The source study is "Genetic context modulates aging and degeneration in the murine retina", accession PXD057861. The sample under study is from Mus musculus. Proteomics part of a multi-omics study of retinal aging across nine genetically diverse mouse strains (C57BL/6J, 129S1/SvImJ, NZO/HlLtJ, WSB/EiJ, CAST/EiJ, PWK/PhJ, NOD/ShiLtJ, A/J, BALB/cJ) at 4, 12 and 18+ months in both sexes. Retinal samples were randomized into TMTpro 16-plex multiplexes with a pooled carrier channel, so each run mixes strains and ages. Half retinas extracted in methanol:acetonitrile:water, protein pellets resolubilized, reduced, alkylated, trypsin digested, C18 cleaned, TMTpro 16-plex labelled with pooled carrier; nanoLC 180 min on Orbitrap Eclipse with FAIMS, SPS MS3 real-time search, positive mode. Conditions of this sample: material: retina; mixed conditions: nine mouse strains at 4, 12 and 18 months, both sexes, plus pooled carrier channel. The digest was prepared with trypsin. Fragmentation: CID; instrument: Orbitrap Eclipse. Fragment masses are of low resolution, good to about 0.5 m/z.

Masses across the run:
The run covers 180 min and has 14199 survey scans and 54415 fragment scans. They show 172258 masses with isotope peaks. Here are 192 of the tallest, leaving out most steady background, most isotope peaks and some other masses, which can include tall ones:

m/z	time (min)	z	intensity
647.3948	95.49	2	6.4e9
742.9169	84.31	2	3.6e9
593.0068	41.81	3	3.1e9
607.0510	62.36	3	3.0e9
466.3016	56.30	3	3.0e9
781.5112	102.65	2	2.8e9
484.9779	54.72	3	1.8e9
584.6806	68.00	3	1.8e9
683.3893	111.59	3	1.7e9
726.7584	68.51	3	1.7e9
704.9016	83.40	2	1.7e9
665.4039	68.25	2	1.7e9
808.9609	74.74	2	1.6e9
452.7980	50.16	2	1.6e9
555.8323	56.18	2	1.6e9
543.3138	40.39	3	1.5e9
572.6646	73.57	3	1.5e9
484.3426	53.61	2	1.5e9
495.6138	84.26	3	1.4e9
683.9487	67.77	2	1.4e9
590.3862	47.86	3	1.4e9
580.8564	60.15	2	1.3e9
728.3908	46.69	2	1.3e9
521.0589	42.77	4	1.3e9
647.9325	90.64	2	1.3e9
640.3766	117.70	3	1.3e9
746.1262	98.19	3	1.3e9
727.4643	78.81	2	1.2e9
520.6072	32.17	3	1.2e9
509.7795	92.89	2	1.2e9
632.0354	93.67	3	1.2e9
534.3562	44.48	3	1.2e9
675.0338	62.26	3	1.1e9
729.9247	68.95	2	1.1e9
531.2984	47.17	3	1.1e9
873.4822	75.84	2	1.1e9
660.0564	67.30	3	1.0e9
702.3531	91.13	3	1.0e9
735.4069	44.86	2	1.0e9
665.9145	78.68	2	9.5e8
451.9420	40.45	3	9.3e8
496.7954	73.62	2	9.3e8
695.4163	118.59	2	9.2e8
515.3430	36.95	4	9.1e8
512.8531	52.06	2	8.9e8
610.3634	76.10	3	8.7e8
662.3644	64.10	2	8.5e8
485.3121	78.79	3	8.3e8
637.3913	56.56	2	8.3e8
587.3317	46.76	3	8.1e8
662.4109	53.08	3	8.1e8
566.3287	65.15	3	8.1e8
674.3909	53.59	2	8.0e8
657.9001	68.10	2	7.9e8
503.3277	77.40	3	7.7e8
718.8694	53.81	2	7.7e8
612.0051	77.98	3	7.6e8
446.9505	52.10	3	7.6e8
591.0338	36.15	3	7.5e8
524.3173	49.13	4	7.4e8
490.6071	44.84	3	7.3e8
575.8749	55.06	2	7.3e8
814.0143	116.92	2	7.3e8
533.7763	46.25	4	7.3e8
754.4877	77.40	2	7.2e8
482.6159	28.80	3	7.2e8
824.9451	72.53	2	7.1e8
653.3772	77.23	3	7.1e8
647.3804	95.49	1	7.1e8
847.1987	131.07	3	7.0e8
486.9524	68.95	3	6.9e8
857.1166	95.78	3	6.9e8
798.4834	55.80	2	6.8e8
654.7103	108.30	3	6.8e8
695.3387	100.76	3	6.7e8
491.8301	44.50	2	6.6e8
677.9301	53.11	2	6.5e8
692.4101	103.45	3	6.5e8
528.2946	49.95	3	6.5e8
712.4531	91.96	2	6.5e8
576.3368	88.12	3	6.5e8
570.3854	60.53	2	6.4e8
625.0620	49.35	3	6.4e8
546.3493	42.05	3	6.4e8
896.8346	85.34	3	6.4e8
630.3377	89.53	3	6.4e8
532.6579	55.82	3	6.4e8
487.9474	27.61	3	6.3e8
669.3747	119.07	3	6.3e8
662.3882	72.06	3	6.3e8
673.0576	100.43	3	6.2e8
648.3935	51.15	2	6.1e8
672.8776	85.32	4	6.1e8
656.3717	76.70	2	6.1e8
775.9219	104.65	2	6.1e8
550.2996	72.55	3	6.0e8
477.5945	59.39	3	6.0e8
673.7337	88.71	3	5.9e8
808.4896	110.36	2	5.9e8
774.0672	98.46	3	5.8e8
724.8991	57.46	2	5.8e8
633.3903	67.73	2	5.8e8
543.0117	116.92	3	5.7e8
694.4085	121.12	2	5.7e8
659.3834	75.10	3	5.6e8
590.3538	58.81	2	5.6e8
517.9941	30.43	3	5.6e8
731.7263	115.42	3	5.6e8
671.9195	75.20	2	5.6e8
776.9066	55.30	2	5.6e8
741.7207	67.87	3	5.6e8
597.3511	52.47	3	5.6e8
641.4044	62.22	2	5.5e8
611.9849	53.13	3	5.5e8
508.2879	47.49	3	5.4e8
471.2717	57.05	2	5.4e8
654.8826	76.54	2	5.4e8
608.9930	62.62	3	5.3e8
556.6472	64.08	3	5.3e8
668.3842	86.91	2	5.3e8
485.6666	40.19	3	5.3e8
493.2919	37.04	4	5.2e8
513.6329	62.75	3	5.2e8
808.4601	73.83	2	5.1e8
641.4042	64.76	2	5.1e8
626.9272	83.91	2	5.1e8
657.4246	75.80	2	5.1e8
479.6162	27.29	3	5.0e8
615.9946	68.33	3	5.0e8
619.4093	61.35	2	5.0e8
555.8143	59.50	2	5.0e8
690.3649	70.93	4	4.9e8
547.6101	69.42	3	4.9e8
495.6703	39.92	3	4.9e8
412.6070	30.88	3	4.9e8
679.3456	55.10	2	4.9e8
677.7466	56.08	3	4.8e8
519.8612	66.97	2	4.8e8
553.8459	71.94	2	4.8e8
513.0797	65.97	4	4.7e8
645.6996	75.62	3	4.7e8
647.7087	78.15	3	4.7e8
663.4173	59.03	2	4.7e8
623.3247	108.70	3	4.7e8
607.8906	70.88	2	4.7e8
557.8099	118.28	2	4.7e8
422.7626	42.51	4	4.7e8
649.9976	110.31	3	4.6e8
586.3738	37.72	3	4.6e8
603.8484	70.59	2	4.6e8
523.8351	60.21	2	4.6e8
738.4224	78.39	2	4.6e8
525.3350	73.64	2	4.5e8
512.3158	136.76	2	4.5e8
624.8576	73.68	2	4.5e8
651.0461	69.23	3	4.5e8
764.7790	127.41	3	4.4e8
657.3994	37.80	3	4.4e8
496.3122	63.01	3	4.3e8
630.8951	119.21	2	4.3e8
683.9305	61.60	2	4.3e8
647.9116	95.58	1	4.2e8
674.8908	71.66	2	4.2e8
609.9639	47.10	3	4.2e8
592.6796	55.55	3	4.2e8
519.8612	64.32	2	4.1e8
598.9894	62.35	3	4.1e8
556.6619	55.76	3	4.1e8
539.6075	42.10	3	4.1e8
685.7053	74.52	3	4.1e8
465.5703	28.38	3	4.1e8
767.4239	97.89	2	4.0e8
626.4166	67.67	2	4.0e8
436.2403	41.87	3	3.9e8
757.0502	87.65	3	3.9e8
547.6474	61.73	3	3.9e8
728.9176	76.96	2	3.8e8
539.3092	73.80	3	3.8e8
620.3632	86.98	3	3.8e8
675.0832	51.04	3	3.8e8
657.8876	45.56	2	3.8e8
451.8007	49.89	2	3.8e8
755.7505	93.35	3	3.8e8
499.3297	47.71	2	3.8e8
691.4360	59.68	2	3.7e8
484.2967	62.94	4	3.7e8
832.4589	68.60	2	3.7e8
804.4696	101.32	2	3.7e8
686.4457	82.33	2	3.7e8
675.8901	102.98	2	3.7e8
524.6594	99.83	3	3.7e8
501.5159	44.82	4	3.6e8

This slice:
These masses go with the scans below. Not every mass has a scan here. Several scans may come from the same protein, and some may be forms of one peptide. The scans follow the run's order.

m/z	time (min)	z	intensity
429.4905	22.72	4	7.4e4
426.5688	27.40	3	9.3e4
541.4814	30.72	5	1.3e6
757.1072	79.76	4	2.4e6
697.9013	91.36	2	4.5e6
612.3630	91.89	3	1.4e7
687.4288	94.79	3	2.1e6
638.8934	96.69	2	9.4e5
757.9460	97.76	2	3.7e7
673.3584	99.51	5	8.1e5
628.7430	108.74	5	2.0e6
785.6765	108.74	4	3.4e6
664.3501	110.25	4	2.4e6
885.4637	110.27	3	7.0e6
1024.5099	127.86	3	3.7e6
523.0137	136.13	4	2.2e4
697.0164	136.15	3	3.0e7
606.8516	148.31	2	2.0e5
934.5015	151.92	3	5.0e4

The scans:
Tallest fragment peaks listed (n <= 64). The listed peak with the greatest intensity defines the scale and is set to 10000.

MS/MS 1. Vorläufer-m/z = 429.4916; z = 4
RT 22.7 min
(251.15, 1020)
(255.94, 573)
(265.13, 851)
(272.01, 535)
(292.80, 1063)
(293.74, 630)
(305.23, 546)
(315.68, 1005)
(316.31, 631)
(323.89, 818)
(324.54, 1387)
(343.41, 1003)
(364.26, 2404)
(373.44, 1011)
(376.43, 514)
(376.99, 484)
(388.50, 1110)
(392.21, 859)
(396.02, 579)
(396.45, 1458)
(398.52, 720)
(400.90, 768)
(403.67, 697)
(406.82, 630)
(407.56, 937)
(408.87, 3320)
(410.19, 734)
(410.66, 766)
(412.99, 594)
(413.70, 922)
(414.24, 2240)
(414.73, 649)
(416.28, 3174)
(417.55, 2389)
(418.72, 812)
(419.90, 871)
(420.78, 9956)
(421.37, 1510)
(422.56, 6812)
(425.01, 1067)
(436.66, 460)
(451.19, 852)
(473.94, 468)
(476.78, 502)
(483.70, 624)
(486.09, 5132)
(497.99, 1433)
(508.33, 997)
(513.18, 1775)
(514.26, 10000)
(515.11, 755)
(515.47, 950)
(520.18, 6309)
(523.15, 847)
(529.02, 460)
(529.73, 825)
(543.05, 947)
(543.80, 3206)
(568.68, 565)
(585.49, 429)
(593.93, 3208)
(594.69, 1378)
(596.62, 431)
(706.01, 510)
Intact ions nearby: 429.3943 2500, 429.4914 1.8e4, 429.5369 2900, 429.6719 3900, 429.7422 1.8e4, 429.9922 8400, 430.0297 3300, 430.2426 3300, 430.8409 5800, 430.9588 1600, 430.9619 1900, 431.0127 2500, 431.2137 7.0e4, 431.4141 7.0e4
Best candidate: [+304.2071]-SHTDERPHK[+304.2071] 95%
Source protein: Transcriptional repressor CTCF (Ctcf, Q61164)
Marked peaks: [(265.13, "b2²⁺"), (315.68, "b3²⁺"), (343.41, "y3²⁺"), (364.26, "a1 or b4-H2O²⁺"), (373.44, "b4²⁺"), (392.21, "b1"), (396.45, "y7³⁺"), (421.37, "y4²⁺"), (422.56, "b8³⁺"), (451.19, "y1"), (486.09, "y5²⁺"), (543.80, "y6²⁺"), (593.93, "y7²⁺")]

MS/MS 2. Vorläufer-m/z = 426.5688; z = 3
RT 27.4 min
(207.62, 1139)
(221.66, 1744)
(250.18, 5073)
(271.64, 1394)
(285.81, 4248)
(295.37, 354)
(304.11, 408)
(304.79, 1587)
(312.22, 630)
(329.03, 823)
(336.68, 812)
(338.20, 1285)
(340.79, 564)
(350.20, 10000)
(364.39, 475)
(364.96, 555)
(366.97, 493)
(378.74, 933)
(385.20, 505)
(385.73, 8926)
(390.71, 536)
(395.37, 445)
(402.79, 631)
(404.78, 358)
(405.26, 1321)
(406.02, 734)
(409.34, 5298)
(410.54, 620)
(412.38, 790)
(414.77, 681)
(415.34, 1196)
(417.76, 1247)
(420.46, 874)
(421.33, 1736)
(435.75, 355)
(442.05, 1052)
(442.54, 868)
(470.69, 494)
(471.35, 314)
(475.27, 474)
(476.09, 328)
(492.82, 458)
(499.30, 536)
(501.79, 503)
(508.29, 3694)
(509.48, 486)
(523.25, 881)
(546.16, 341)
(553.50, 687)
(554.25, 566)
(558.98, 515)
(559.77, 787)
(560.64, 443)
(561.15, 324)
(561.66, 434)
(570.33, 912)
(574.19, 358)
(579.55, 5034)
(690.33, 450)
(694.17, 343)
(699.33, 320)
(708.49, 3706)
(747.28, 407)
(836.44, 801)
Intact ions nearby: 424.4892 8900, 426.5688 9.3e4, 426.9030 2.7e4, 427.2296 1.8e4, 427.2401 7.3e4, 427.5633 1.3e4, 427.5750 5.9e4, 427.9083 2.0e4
Best candidate: [+304.2071]-HGAEAVAYR 99%
Source protein: Centrosomal protein of 170 kDa protein B (Cep170b, Q80U49)
Marked peaks: [(221.66, "b1²⁺"), (250.18, "b2²⁺"), (285.81, "b3²⁺"), (338.20, "y2"), (350.20, "b4²⁺"), (385.73, "b5²⁺"), (409.34, "y3"), (410.54, "y3+i"), (442.54, "b1"), (499.30, "b2"), (508.29, "y4"), (509.48, "y4+i"), (570.33, "b3"), (579.55, "y5"), (699.33, "b4"), (708.49, "y6"), (836.44, "y8")]

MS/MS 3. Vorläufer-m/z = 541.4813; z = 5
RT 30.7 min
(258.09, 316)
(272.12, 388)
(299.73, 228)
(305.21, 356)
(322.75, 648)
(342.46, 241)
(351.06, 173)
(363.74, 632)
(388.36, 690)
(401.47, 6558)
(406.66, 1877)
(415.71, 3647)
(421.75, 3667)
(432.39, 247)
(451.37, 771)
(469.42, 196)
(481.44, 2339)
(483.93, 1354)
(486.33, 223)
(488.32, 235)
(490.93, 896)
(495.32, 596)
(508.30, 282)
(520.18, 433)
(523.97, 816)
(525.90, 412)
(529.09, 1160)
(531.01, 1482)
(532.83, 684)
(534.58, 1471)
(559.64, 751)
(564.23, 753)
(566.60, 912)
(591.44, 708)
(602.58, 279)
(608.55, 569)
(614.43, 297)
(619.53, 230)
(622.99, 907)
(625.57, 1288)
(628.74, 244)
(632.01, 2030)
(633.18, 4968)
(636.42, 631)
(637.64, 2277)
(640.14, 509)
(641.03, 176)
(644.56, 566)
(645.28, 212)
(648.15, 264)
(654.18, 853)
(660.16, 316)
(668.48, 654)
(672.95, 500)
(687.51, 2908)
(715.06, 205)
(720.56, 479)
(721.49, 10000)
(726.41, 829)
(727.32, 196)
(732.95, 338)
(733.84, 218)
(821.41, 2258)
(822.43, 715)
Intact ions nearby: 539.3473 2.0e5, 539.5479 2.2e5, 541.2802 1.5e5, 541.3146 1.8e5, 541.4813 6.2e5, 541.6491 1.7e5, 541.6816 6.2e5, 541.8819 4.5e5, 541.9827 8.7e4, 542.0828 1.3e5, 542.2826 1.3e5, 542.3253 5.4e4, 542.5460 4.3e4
Best candidate: [+304.2071]-THTGEK[+304.2071]PYAC[+57.0215]SHC[+57.0215]DK[+304.2071] 99%
Source protein: Transcriptional repressor CTCF (Ctcf, Q61164)
Marked peaks: [(415.71, "b5²⁺"), (451.37, "y1"), (481.44, "y9³⁺"), (566.60, "y2"), (591.44, "y7²⁺"), (625.57, "y10³⁺"), (632.01, "b6²⁺"), (644.56, "b3"), (672.95, "y8²⁺"), (687.51, "y12³⁺"), (721.49, "y9²⁺ or y13³⁺"), (726.41, "y3"), (727.32, "y3+i")]

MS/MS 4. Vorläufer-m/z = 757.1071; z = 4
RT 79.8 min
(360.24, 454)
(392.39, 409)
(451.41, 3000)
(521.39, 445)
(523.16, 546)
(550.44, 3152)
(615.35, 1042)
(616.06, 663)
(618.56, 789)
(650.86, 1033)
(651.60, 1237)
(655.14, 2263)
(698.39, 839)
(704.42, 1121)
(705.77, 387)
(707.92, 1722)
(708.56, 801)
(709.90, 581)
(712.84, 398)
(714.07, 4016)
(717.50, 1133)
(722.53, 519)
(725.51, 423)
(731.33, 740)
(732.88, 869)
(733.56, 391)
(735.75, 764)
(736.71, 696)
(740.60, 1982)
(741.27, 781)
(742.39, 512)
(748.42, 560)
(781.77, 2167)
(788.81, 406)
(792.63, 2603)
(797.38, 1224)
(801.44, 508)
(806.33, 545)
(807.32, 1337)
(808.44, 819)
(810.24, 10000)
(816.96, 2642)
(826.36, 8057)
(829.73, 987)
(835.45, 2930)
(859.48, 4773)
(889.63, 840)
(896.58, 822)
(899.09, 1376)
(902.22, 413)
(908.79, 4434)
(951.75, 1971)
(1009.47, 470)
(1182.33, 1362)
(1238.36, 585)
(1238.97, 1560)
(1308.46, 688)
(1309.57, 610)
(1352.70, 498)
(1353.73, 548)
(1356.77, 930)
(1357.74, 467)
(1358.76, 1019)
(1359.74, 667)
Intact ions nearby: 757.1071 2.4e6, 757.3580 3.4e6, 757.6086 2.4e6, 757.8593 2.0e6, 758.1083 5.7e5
Best candidate: [+42.0106]-MEGYQRPC[+57.0215]DEVGFNADEAHNIVK[+304.2071] 99%
Source protein: Dynein light chain Tctex-type 3 (Dynlt3, P56387)
Marked peaks: [(360.24, "b3"), (451.41, "y1"), (523.16, "b4"), (550.44, "y2"), (615.35, "y8²⁺"), (650.86, "y9²⁺"), (655.14, "b10²⁺ or y15³⁺"), (704.42, "b11²⁺"), (707.92, "y10²⁺"), (732.88, "b12²⁺"), (740.60, "y17³⁺"), (781.77, "y11²⁺"), (792.63, "y18³⁺"), (797.38, "b13-H2O²⁺"), (806.33, "b13²⁺"), (807.32, "b6"), (808.44, "b6+i"), (810.24, "y12²⁺"), (826.36, "b21³⁺"), (835.45, "y19³⁺"), (859.48, "y13²⁺"), (896.58, "y5-H2O"), (899.09, "b15²⁺"), (908.79, "y21³⁺"), (951.75, "y22³⁺"), (1182.33, "b20²⁺"), (1238.97, "b21²⁺"), (1308.46, "b10"), (1309.57, "b10+i")]

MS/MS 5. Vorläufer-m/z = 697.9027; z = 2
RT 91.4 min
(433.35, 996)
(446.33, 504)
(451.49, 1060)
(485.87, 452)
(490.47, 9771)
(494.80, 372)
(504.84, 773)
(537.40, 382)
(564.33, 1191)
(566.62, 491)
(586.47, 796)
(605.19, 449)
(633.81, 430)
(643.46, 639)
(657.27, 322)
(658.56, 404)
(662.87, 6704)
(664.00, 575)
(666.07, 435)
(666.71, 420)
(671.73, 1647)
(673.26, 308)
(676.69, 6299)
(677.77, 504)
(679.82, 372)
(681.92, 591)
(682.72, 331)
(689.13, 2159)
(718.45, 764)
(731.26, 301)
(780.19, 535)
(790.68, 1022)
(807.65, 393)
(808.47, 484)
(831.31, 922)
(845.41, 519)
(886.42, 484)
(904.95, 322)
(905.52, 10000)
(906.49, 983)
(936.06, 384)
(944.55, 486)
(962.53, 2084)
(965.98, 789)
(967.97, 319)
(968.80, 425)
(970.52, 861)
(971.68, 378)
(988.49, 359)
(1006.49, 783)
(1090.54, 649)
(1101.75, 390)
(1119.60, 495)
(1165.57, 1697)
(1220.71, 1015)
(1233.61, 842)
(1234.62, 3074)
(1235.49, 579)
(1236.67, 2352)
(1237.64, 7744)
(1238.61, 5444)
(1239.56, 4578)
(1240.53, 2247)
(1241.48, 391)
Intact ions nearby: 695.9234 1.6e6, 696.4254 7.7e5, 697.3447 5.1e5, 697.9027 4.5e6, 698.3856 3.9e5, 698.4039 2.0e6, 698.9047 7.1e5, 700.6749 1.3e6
Best candidate: [+304.2071]-QMLLDTLTR 99%
Source protein: Guanylyl cyclase-activating protein 1 (Guca1a, P43081)
Marked peaks: [(433.35, "b1"), (490.47, "y4"), (564.33, "b2"), (689.13, "p-H2O²⁺"), (718.45, "y6"), (790.68, "b4"), (831.31, "y7"), (905.52, "b5"), (906.49, "b5+i"), (944.55, "y8-H2O"), (962.53, "y8"), (988.49, "b6-H2O"), (1006.49, "b6"), (1119.60, "b7"), (1220.71, "b8")]

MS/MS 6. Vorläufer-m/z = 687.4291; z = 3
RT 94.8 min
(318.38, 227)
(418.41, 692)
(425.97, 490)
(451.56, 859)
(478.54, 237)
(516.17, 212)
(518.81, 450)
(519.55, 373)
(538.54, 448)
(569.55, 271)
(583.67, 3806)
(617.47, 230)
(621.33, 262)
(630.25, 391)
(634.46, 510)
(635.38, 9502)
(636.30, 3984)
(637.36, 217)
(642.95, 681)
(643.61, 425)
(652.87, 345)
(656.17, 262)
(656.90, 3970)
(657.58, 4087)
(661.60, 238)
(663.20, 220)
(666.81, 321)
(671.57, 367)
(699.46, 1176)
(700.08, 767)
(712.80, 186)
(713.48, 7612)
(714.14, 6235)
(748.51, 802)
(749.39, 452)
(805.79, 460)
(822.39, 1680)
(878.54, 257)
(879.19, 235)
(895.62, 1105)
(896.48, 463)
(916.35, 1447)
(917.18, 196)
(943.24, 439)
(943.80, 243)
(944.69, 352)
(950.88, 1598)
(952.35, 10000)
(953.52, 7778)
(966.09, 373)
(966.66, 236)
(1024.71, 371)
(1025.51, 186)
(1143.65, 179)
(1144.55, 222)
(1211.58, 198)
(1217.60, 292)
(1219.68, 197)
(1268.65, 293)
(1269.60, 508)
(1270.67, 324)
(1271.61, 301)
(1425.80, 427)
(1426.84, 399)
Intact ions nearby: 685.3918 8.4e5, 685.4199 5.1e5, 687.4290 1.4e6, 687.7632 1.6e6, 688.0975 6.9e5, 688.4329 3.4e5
Best candidate: [+304.2071]-IK[+304.2071]WEFIPSK[+304.2071] 99%
Source protein: V-type proton ATPase catalytic subunit A (Atp6v1a, P50516)
Marked peaks: [(318.38, "y3²⁺"), (418.41, "b1"), (425.97, "b2²⁺"), (451.56, "y1"), (538.54, "y2"), (583.67, "b4²⁺"), (617.47, "y3-H2O"), (635.38, "y3"), (636.30, "y3+i"), (656.90, "b5²⁺"), (713.48, "b6²⁺"), (748.51, "y4"), (749.39, "y4+i"), (805.79, "b8²⁺"), (822.39, "y8²⁺"), (895.62, "y5"), (896.48, "y5+i"), (1024.71, "y6"), (1425.80, "b6"), (1426.84, "b6+i")]

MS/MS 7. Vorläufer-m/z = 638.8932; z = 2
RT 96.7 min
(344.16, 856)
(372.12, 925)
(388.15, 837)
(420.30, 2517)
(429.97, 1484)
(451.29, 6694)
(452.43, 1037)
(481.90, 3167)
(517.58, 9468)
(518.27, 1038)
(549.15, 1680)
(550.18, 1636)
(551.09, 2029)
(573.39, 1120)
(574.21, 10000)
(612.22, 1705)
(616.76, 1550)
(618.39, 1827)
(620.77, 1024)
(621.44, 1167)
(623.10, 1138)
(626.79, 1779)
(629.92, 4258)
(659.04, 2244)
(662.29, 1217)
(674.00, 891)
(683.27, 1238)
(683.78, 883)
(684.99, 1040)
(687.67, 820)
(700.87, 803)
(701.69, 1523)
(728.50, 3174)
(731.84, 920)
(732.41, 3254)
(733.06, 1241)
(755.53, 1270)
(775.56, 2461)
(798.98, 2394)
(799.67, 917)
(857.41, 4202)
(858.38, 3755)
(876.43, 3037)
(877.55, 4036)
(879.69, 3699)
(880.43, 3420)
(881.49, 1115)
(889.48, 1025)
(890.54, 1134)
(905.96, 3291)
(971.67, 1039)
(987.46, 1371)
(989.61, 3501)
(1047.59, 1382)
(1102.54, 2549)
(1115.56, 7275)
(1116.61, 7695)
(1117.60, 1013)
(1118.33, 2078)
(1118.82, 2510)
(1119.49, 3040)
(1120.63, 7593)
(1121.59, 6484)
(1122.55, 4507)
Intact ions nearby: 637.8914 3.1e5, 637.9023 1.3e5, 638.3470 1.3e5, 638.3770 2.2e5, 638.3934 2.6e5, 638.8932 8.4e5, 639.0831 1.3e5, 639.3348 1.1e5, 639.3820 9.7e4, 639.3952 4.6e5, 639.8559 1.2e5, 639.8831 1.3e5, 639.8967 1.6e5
Best candidate: [+304.2071]-DELLTIIR 99%
Source protein: Guanylyl cyclase-activating protein 1 (Guca1a, P43081)
Marked peaks: [(420.30, "b1"), (549.15, "b2"), (629.92, "p-H2O²⁺"), (662.29, "b3"), (728.50, "y6"), (775.56, "b4"), (857.41, "y7"), (876.43, "b5"), (971.67, "b6-H2O"), (989.61, "b6"), (1102.54, "b7")]

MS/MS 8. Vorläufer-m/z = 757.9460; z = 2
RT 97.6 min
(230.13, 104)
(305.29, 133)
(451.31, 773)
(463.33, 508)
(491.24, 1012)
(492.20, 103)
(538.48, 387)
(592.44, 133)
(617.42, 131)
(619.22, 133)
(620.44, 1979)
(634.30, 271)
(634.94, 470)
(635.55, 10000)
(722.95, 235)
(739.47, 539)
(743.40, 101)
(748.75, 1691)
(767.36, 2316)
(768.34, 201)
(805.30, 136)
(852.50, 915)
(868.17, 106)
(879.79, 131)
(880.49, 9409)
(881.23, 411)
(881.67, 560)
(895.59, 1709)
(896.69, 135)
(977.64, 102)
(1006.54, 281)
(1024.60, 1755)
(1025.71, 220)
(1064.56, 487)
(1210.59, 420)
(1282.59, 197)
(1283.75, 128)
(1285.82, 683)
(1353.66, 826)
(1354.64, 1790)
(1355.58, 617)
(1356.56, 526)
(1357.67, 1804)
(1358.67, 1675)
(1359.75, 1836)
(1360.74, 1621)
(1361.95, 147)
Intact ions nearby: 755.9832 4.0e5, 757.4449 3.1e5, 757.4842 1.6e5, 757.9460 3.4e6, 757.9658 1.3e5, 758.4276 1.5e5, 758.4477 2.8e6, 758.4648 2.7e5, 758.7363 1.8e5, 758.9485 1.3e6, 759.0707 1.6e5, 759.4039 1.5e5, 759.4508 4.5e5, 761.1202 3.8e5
Against scan 6, the neutral mass is about 545.39 Da lighter. The peaks in common include scan 6's y1, y2, y3, y5 and y6. Moved by the same mass: scan 6's b6 to 880.49 (b4 here).
Best candidate: [+304.2071]-WEFIPSK[+304.2071] 99%
Source protein: V-type proton ATPase catalytic subunit A (Atp6v1a, P50516)
Marked peaks: [(451.31, "y1"), (463.33, "a1"), (491.24, "b1"), (492.20, "b1+i"), (538.48, "y2"), (620.44, "b2"), (635.55, "y3"), (739.47, "a3"), (767.36, "b3"), (768.34, "b3+i"), (852.50, "a4"), (880.49, "b4"), (895.59, "y5"), (896.69, "y5+i"), (977.64, "b5"), (1006.54, "y6-H2O"), (1024.60, "y6"), (1025.71, "y6+i"), (1064.56, "b6")]

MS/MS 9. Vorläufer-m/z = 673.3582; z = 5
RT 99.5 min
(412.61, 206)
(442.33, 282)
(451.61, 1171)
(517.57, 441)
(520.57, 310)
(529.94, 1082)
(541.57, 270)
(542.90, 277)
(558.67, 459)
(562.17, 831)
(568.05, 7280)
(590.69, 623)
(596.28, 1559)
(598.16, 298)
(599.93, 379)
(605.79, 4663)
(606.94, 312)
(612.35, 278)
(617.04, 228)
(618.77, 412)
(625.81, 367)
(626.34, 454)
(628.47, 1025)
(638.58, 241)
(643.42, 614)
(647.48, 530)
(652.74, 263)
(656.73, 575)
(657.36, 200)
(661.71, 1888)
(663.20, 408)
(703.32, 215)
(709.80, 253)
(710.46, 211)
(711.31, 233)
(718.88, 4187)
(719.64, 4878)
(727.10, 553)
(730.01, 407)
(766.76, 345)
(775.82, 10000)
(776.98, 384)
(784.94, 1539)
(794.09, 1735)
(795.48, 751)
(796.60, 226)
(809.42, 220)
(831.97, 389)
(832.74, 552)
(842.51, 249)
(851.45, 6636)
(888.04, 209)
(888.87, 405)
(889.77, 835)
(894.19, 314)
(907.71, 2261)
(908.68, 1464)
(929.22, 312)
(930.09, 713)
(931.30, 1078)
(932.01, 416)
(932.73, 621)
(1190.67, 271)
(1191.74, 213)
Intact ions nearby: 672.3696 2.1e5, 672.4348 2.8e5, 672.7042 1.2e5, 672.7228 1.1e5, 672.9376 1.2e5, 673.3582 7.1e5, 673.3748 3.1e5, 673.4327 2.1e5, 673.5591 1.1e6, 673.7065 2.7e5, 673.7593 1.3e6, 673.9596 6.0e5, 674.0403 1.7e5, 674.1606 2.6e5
Best candidate: [+304.2071]-HLEIFHTEFQNLLDADK[+304.2071]NEDLGR 95%
Source protein: Cullin-1 (Cul1, Q9WTX6)
Marked peaks: [(568.05, "b11³⁺"), (605.79, "b12³⁺"), (661.71, "y9²⁺"), (703.32, "y6"), (718.88, "y10²⁺"), (775.82, "y11²⁺"), (784.94, "b10-H2O²⁺"), (794.09, "b10²⁺"), (831.97, "y12²⁺"), (907.71, "b12²⁺")]

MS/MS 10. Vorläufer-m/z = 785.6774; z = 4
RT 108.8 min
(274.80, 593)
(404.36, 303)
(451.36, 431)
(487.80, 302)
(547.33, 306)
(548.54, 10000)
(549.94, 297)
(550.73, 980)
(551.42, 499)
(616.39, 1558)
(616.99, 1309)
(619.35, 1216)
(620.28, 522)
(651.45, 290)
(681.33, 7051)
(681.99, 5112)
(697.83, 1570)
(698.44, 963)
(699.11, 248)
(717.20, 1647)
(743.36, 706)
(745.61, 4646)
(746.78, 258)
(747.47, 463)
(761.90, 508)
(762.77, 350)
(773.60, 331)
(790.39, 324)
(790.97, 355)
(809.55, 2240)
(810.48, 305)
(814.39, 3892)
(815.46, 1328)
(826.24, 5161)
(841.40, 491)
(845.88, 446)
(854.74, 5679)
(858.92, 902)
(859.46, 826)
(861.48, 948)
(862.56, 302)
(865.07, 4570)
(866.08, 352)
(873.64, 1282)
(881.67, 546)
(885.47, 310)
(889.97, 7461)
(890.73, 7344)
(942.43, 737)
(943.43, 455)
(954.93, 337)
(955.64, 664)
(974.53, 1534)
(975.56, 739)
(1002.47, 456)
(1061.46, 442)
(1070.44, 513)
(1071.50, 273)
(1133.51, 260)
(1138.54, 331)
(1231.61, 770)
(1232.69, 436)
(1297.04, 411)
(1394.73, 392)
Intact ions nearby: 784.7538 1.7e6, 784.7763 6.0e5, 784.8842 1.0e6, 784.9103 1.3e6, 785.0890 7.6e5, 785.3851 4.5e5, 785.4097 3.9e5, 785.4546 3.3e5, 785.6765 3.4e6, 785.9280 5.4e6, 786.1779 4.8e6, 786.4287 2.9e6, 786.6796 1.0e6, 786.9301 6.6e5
Best candidate: [+304.2071]-VC[+57.0215]SPIISGLYQGAGAPGAGGFGAQAPK[+304.2071] 99%
Source protein: Heat shock 70 kDa protein 1A (Hspa1a, Q61696)
Marked peaks: [(274.80, "y2²⁺"), (404.36, "b1"), (451.36, "y1"), (548.54, "y2"), (616.39, "b9²⁺"), (619.35, "y3"), (620.28, "y3+i"), (651.45, "b3"), (681.33, "y12²⁺"), (697.83, "b10²⁺"), (717.20, "y13²⁺"), (745.61, "y14²⁺"), (747.47, "y4"), (809.55, "y16²⁺"), (826.24, "b13²⁺"), (854.74, "b14²⁺"), (861.48, "b5"), (862.56, "b5+i"), (873.64, "y17²⁺"), (889.97, "b15²⁺"), (954.93, "y18²⁺"), (974.53, "b6"), (975.56, "b6+i"), (1231.61, "b9"), (1232.69, "b9+i"), (1394.73, "b10")]

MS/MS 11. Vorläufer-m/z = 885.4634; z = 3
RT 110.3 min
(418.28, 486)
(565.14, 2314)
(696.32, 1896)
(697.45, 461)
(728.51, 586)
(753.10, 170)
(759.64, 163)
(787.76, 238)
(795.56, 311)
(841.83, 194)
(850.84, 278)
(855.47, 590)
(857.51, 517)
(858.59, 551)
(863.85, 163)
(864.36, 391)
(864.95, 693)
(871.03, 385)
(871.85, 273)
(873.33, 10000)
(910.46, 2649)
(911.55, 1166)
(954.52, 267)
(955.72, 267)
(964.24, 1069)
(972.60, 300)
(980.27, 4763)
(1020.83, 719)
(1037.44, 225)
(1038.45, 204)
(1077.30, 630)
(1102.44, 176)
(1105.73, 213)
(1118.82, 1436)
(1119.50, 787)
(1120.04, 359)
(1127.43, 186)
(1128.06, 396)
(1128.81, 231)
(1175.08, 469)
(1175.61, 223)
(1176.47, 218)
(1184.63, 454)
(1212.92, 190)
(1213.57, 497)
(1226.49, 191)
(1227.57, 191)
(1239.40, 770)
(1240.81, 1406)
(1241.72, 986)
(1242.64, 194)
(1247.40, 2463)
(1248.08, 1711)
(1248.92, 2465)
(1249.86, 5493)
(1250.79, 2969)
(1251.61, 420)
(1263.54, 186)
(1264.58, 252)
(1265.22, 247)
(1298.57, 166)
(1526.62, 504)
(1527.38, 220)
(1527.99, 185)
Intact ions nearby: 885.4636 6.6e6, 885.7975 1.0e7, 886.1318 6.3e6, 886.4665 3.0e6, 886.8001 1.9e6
Best candidate: [+304.2071]-LYDVDGNGC[+57.0215]IDRDELLTIIR 99%
Source protein: Guanylyl cyclase-activating protein 1 (Guca1a, P43081)
Marked peaks: [(418.28, "b1"), (565.14, "y9²⁺"), (696.32, "b3"), (728.51, "y6"), (795.56, "b4"), (857.51, "y7"), (873.33, "y15²⁺"), (910.46, "b5"), (911.55, "b5+i"), (954.52, "y8-H2O"), (964.24, "b14²⁺"), (972.60, "y8"), (980.27, "y17²⁺"), (1037.44, "y18²⁺"), (1118.82, "y19²⁺ or b17-H2O²⁺"), (1175.08, "b18-H2O²⁺"), (1240.81, "b19²⁺"), (1298.57, "b9"), (1526.62, "b11")]

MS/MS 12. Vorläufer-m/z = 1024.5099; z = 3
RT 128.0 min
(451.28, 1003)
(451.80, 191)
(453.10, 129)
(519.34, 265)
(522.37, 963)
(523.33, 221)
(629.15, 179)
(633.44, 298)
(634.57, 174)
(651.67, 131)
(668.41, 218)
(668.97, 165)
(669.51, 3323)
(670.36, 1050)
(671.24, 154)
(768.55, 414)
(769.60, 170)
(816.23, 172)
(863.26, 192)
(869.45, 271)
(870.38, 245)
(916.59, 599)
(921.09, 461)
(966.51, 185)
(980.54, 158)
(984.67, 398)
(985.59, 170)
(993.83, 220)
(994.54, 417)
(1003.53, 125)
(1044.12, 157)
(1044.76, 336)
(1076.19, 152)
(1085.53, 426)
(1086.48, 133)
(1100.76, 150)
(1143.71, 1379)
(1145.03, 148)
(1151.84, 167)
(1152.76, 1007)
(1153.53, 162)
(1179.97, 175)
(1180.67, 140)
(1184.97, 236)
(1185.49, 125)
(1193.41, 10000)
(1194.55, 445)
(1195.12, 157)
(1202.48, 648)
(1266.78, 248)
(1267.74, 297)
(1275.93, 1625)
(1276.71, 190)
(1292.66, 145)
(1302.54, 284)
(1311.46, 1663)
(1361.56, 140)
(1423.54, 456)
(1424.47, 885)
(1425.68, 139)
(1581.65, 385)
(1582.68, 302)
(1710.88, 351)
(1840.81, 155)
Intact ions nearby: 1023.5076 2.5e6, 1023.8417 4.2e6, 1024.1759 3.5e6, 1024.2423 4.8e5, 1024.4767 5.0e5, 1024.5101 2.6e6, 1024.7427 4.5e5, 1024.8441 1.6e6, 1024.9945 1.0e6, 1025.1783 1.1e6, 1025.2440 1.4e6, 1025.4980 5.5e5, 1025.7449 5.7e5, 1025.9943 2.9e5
Best candidate: [+304.2071]-TINPWSDSSMSAEEFTDTVFAK[+304.2071] 99%
Source protein: Guanylyl cyclase-activating protein 1 (Guca1a, P43081)
Marked peaks: [(451.28, "y1"), (519.34, "b2"), (522.37, "y2"), (523.33, "y2+i"), (633.44, "b3"), (669.51, "y3"), (670.36, "y3+i"), (768.55, "y4"), (769.60, "y4+i"), (869.45, "y5"), (916.59, "b5"), (984.67, "y6"), (1044.76, "b16²⁺"), (1085.53, "y7"), (1086.48, "y7+i"), (1143.71, "b18-H2O²⁺"), (1152.76, "b18²⁺"), (1193.41, "b19-H2O²⁺"), (1266.78, "b20-H2O²⁺"), (1275.93, "b20²⁺"), (1292.66, "b9"), (1311.46, "b21²⁺"), (1581.65, "b12"), (1582.68, "b12+i"), (1710.88, "b13")]

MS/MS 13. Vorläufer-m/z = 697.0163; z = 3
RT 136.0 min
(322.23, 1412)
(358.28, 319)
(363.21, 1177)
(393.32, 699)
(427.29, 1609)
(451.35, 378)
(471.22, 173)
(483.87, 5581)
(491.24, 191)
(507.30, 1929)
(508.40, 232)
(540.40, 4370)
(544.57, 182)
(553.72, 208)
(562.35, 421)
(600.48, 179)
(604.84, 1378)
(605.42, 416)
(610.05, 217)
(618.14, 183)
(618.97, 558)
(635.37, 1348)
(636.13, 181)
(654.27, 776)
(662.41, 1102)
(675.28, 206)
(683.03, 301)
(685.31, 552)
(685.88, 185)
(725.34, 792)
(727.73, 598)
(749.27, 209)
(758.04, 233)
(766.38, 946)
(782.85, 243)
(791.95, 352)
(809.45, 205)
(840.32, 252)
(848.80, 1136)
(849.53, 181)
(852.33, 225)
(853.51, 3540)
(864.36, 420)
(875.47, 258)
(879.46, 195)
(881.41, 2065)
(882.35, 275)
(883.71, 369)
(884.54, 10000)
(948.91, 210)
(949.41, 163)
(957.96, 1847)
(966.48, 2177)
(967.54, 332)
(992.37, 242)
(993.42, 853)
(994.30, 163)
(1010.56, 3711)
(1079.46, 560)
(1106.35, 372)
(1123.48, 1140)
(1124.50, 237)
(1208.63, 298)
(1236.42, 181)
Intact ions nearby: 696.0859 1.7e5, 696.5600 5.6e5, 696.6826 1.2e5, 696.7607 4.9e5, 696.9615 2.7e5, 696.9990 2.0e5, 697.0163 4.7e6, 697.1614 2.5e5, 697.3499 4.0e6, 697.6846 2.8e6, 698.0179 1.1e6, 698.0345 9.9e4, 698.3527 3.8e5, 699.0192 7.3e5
Best candidate: [+304.2071]-ADYAQLLEDMQNAFR 99%
Source protein: V-type proton ATPase catalytic subunit A (Atp6v1a, P50516)
Marked peaks: [(322.23, "y2"), (363.21, "b4²⁺"), (393.32, "y3"), (427.29, "b5²⁺"), (483.87, "b6²⁺"), (507.30, "y4"), (508.40, "y4+i"), (540.40, "b7²⁺"), (562.35, "y9²⁺"), (604.84, "b8²⁺"), (618.97, "y10²⁺"), (635.37, "y5"), (654.27, "b3"), (662.41, "b9²⁺"), (683.03, "y11²⁺"), (725.34, "b4"), (749.27, "y6-NH3"), (766.38, "y6"), (848.80, "b12²⁺ or y14-H2O²⁺"), (853.51, "b5"), (875.47, "b13-H2O²⁺"), (881.41, "y7"), (882.35, "y7+i"), (884.54, "b13²⁺"), (957.96, "b14²⁺"), (966.48, "b6"), (967.54, "b6+i"), (993.42, "y8-NH3"), (994.30, "y8-NH3+i"), (1010.56, "y8"), (1079.46, "b7"), (1123.48, "y9"), (1124.50, "y9+i"), (1208.63, "b8")]

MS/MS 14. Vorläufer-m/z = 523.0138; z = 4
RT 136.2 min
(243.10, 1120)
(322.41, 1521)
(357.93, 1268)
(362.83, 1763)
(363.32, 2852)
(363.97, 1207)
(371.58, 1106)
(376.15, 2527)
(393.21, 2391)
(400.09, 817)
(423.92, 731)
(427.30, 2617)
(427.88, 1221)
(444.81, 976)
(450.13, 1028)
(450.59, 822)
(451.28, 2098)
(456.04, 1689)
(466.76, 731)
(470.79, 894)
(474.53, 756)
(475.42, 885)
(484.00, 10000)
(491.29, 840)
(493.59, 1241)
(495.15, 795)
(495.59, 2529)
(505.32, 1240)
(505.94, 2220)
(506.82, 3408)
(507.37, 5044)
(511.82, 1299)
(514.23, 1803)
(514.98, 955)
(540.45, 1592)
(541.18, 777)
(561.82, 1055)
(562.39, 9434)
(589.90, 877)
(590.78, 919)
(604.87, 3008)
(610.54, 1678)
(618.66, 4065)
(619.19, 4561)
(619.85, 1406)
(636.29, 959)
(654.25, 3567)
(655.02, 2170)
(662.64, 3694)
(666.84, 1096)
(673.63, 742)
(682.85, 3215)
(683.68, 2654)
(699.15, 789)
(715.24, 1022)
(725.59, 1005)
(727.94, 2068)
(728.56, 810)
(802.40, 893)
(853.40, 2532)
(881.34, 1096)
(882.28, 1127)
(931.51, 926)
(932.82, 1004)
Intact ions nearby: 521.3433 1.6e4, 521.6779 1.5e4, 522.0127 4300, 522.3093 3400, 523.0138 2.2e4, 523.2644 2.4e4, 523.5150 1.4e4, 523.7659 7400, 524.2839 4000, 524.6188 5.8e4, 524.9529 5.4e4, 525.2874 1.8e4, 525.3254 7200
Same neutral mass as scan 13, in a different charge state and at about the same time. The peaks in common include that scan's b8²⁺, b9²⁺, y3, y4, y7, y9²⁺, y10²⁺ and y11²⁺.
Best candidate: [+304.2071]-ADYAQLLEDMQNAFR 99%
Source protein: V-type proton ATPase catalytic subunit A (Atp6v1a, P50516)
Marked peaks: [(376.15, "b1"), (393.21, "y3"), (491.29, "b2"), (505.94, "y8²⁺"), (507.37, "y4"), (540.45, "b7²⁺"), (562.39, "y9²⁺"), (604.87, "b8²⁺"), (619.19, "y10²⁺"), (636.29, "b3-H2O"), (654.25, "b3"), (662.64, "b9²⁺"), (673.63, "y11-H2O²⁺"), (682.85, "y11²⁺"), (727.94, "b10²⁺"), (853.40, "b5"), (881.34, "y7")]

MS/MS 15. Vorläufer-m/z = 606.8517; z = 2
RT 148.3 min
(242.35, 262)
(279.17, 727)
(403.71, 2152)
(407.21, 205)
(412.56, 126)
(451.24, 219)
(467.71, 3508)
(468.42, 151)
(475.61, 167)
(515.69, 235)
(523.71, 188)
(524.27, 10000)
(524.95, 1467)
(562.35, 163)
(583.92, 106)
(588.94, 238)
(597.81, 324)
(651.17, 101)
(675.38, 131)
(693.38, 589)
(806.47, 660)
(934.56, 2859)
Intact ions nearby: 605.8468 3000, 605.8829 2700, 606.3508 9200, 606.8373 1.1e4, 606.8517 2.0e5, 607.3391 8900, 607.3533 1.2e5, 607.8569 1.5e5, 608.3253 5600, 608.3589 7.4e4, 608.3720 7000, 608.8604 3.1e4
Best candidate: [+304.2071]-GLSMLQLF 99%
Source protein: Glomulin (Glmn, Q8BZM1)
Marked peaks: [(279.17, "y2"), (407.21, "y3"), (562.35, "b3"), (597.81, "p-H2O²⁺"), (675.38, "b4-H2O"), (693.38, "b4"), (806.47, "b5"), (934.56, "b6")]

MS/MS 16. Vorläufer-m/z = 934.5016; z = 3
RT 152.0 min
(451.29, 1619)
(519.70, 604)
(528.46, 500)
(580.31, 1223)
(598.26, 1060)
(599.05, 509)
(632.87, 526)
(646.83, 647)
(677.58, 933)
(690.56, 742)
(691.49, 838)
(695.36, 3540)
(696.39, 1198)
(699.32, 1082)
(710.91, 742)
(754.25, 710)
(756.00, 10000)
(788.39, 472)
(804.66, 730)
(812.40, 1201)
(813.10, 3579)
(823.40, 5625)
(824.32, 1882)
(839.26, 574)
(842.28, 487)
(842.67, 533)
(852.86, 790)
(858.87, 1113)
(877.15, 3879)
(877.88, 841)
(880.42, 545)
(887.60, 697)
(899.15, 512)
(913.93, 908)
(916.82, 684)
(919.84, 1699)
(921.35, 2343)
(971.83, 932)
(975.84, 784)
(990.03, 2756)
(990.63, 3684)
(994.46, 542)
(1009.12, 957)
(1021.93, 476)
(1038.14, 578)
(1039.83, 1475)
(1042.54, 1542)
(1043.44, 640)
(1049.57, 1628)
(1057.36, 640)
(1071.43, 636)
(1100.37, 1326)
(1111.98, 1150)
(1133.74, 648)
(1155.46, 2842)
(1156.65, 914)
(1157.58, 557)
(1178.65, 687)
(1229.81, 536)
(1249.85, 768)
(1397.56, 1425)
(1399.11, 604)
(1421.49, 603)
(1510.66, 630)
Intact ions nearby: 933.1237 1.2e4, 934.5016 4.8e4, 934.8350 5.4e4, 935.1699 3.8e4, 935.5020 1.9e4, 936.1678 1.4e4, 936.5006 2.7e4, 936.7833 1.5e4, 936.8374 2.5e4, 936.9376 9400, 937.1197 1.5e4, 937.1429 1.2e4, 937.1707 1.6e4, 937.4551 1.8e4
Best candidate: [+304.2071]-C[+57.0215]IEDGYINQLLEIIQDEK[+304.2071] 99%
Source protein: Glomulin (Glmn, Q8BZM1)
Marked peaks: [(451.29, "y1"), (580.31, "y2"), (695.36, "y3"), (696.39, "y3+i"), (699.32, "b9²⁺"), (756.00, "b10²⁺"), (812.40, "b11²⁺"), (823.40, "y4"), (824.32, "y4+i"), (877.15, "b12²⁺"), (880.42, "y12²⁺"), (990.03, "b14²⁺"), (990.63, "y14²⁺"), (1042.54, "b6"), (1043.44, "b6+i"), (1049.57, "y6"), (1155.46, "b7"), (1156.65, "b7+i"), (1178.65, "y7"), (1397.56, "b9"), (1510.66, "b10")]

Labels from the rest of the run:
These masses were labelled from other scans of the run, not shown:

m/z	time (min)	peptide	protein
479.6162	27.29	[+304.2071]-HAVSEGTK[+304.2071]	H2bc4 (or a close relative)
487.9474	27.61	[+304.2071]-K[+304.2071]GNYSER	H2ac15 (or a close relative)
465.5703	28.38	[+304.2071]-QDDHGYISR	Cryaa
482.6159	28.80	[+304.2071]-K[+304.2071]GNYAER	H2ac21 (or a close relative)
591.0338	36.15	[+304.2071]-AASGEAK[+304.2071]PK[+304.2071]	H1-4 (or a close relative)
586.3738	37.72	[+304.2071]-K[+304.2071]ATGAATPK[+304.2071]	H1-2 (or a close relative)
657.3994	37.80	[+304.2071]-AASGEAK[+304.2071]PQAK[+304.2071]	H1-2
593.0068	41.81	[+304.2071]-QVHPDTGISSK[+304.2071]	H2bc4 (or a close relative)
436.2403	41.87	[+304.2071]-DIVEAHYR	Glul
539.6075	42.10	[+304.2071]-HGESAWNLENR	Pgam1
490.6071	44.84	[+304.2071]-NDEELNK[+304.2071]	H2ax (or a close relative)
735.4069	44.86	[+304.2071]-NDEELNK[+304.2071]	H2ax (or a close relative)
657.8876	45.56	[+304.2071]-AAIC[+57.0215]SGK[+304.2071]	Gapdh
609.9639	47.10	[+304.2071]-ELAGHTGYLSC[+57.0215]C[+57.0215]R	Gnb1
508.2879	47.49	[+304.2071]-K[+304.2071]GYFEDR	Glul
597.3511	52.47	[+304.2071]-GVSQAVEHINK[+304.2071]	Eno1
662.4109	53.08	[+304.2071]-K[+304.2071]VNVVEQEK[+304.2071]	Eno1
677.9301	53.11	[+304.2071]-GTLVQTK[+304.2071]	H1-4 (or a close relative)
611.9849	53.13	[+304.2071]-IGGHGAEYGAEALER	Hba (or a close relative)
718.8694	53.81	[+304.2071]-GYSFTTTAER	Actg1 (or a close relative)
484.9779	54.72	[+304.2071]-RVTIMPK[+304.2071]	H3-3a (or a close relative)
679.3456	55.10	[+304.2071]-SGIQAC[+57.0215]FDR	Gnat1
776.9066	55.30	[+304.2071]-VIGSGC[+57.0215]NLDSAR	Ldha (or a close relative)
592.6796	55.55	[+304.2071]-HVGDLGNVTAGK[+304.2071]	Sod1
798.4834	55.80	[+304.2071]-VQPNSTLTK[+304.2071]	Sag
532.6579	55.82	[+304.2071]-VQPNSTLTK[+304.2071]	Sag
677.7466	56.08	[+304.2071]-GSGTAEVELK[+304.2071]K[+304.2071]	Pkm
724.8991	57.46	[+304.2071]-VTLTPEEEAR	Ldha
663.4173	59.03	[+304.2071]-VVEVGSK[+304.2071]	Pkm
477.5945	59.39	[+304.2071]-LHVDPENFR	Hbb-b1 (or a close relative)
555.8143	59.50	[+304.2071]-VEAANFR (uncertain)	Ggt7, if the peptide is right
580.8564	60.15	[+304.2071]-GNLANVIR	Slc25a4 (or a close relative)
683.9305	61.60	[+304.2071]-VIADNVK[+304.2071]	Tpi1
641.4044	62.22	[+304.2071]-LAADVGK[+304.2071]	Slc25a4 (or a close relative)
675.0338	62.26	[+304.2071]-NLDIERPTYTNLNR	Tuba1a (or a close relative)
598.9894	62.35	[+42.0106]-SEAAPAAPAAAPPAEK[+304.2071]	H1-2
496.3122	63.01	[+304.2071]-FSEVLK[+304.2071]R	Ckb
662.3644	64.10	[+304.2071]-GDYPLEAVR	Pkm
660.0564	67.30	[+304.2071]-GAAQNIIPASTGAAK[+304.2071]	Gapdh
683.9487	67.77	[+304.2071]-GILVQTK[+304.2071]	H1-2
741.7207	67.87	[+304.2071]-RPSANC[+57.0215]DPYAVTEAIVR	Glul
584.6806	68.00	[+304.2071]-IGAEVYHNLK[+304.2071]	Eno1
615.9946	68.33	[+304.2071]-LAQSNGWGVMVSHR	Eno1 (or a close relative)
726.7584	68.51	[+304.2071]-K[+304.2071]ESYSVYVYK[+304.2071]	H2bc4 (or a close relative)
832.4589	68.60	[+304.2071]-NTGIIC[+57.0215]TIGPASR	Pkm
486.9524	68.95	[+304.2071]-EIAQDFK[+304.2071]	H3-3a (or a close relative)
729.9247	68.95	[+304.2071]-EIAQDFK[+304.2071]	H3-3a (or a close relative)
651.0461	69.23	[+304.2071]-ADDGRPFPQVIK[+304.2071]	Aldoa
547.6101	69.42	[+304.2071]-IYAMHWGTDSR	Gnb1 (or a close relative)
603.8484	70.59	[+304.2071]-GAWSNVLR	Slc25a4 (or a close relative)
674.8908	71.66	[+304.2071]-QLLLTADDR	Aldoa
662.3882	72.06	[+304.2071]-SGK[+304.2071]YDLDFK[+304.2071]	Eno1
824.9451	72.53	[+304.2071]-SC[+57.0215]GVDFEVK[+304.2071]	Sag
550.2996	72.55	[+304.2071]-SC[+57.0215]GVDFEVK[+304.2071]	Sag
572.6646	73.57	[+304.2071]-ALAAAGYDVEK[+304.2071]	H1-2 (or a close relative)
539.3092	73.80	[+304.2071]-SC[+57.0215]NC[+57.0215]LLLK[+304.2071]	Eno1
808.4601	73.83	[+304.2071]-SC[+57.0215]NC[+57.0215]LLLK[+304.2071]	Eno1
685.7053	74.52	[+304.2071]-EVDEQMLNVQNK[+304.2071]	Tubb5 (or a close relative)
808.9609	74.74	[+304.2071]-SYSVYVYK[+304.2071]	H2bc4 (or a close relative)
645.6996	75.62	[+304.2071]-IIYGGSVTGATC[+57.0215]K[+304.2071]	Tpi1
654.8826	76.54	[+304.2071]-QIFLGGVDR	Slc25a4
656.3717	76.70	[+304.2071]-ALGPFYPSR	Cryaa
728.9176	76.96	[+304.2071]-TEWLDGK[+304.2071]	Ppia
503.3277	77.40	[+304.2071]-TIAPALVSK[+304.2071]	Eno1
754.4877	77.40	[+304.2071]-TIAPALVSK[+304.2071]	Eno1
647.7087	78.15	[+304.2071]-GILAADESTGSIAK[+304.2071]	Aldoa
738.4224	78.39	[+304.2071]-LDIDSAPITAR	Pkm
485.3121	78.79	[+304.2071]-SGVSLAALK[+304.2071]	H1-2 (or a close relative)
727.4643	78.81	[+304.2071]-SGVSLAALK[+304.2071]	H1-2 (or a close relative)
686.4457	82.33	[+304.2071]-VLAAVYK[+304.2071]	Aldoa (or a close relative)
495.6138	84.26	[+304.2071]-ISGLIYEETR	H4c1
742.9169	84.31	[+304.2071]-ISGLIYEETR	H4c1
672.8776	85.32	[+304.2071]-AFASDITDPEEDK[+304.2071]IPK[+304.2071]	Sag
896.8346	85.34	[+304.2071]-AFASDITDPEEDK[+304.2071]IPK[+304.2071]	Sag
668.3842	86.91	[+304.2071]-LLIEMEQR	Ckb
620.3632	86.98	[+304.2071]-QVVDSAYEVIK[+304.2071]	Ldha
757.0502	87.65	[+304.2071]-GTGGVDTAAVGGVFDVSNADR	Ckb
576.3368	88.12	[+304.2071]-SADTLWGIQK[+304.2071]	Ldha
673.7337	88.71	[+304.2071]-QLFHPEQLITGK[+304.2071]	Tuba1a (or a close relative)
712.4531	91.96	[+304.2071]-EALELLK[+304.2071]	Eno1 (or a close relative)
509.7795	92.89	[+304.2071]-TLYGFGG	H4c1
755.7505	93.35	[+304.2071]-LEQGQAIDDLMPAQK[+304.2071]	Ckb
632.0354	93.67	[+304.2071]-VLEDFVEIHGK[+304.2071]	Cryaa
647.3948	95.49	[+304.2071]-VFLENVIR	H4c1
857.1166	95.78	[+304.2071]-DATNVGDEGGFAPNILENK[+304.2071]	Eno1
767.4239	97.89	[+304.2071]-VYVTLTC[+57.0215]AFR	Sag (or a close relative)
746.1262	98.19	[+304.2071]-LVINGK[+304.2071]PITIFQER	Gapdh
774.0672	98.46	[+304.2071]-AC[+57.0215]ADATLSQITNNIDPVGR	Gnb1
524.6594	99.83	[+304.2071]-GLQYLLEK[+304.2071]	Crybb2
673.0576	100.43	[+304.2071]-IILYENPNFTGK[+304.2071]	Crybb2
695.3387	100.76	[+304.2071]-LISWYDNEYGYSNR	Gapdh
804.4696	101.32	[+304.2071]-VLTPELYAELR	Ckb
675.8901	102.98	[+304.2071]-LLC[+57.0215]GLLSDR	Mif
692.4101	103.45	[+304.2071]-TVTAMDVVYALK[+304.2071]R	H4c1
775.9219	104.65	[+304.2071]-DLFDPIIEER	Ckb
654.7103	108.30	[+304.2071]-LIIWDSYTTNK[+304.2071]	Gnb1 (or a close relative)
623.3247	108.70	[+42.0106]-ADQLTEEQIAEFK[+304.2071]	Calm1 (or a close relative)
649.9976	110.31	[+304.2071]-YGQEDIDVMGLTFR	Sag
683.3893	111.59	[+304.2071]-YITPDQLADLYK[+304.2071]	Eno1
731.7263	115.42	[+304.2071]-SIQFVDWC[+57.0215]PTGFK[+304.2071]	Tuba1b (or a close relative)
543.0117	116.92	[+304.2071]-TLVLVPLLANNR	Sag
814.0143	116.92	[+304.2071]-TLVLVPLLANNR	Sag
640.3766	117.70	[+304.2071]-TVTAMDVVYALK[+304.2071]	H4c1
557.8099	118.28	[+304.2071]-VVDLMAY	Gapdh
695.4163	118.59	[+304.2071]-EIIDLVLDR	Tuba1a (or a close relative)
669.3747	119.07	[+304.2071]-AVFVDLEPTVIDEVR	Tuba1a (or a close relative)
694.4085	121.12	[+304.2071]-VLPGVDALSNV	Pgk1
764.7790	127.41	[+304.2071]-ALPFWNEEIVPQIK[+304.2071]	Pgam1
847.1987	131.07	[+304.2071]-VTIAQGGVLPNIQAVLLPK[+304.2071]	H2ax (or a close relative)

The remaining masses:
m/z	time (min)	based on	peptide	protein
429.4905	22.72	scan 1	[+304.2071]-SHTDERPHK[+304.2071]	Ctcf
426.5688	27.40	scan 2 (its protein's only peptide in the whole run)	[+304.2071]-HGAEAVAYR	Cep170b (rests on one peptide)
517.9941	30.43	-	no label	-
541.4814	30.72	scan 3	[+304.2071]-THTGEK[+304.2071]PYAC[+57.0215]SHC[+57.0215]DK[+304.2071]	Ctcf
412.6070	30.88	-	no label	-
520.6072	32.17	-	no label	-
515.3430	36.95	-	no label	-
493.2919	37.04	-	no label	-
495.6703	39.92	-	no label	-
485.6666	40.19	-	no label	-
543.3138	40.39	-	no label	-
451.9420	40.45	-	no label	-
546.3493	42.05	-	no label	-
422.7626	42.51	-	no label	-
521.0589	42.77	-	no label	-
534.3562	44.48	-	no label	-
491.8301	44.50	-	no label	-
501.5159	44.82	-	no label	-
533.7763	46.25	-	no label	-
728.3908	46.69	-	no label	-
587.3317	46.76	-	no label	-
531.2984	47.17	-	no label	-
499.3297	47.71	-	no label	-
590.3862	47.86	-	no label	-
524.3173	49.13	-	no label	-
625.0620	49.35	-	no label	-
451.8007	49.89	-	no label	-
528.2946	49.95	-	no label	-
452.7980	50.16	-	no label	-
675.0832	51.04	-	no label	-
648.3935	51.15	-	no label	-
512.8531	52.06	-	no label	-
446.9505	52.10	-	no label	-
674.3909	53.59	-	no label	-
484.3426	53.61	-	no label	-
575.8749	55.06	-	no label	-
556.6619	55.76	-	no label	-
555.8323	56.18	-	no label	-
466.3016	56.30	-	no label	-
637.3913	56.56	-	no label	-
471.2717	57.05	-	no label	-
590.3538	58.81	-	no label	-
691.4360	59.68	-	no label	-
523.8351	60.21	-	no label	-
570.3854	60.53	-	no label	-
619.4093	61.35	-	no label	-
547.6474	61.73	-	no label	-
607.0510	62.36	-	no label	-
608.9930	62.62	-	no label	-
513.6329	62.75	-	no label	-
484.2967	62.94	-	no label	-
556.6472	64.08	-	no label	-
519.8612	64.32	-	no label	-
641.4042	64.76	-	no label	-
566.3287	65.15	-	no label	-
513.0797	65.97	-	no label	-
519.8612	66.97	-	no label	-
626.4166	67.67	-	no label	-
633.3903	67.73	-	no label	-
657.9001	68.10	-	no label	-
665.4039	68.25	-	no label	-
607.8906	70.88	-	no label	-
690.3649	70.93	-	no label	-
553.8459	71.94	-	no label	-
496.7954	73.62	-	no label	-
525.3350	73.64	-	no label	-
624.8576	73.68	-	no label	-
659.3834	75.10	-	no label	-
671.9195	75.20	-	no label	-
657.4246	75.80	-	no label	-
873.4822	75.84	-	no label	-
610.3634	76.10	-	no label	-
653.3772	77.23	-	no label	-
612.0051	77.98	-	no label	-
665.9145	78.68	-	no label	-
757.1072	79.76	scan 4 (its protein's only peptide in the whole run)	[+42.0106]-MEGYQRPC[+57.0215]DEVGFNADEAHNIVK[+304.2071]	Dynlt3 (rests on one peptide)
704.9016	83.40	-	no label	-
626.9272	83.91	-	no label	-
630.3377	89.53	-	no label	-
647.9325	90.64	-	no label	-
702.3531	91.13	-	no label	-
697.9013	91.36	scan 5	[+304.2071]-QMLLDTLTR	Guca1a
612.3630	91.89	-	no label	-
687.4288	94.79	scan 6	[+304.2071]-IK[+304.2071]WEFIPSK[+304.2071]	Atp6v1a
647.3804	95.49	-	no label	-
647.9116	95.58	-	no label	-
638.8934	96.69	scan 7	[+304.2071]-DELLTIIR	Guca1a
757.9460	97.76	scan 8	[+304.2071]-WEFIPSK[+304.2071]	Atp6v1a
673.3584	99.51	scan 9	[+304.2071]-HLEIFHTEFQNLLDADK[+304.2071]NEDLGR	Cul1
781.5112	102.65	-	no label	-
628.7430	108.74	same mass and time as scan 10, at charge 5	[+304.2071]-VC[+57.0215]SPIISGLYQGAGAPGAGGFGAQAPK[+304.2071]	Hspa1a
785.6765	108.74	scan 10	[+304.2071]-VC[+57.0215]SPIISGLYQGAGAPGAGGFGAQAPK[+304.2071]	Hspa1a
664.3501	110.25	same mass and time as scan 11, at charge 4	[+304.2071]-LYDVDGNGC[+57.0215]IDRDELLTIIR	Guca1a
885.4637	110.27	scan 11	[+304.2071]-LYDVDGNGC[+57.0215]IDRDELLTIIR	Guca1a
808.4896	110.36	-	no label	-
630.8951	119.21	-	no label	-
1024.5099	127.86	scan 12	[+304.2071]-TINPWSDSSMSAEEFTDTVFAK[+304.2071]	Guca1a
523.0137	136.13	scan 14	[+304.2071]-ADYAQLLEDMQNAFR	Atp6v1a
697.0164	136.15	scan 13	[+304.2071]-ADYAQLLEDMQNAFR	Atp6v1a
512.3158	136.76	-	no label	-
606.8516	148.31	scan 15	[+304.2071]-GLSMLQLF	Glmn
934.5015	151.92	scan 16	[+304.2071]-C[+57.0215]IEDGYINQLLEIIQDEK[+304.2071]	Glmn

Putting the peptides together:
- Scans 1 and 3: 2 peptides of Transcriptional repressor CTCF (Ctcf, Q61164). These scans cover residues 287-295 and 516-530 of its 736 residues.
- Scans 5, 7, 11 and 12: 4 peptides of Guanylyl cyclase-activating protein 1 (Guca1a, P43081). These scans cover residues 98-117, 121-142 and 164-172 of its 202 residues.
- Scans 6, 8, 13 and 14: 3 peptides of V-type proton ATPase catalytic subunit A (Atp6v1a, P50516). These scans cover residues 131-139 and 599-613 of its 617 residues.
- Scans 15 and 16: 2 peptides of Glomulin (Glmn, Q8BZM1). These scans cover residues 36-53 and 383-390 of its 596 residues.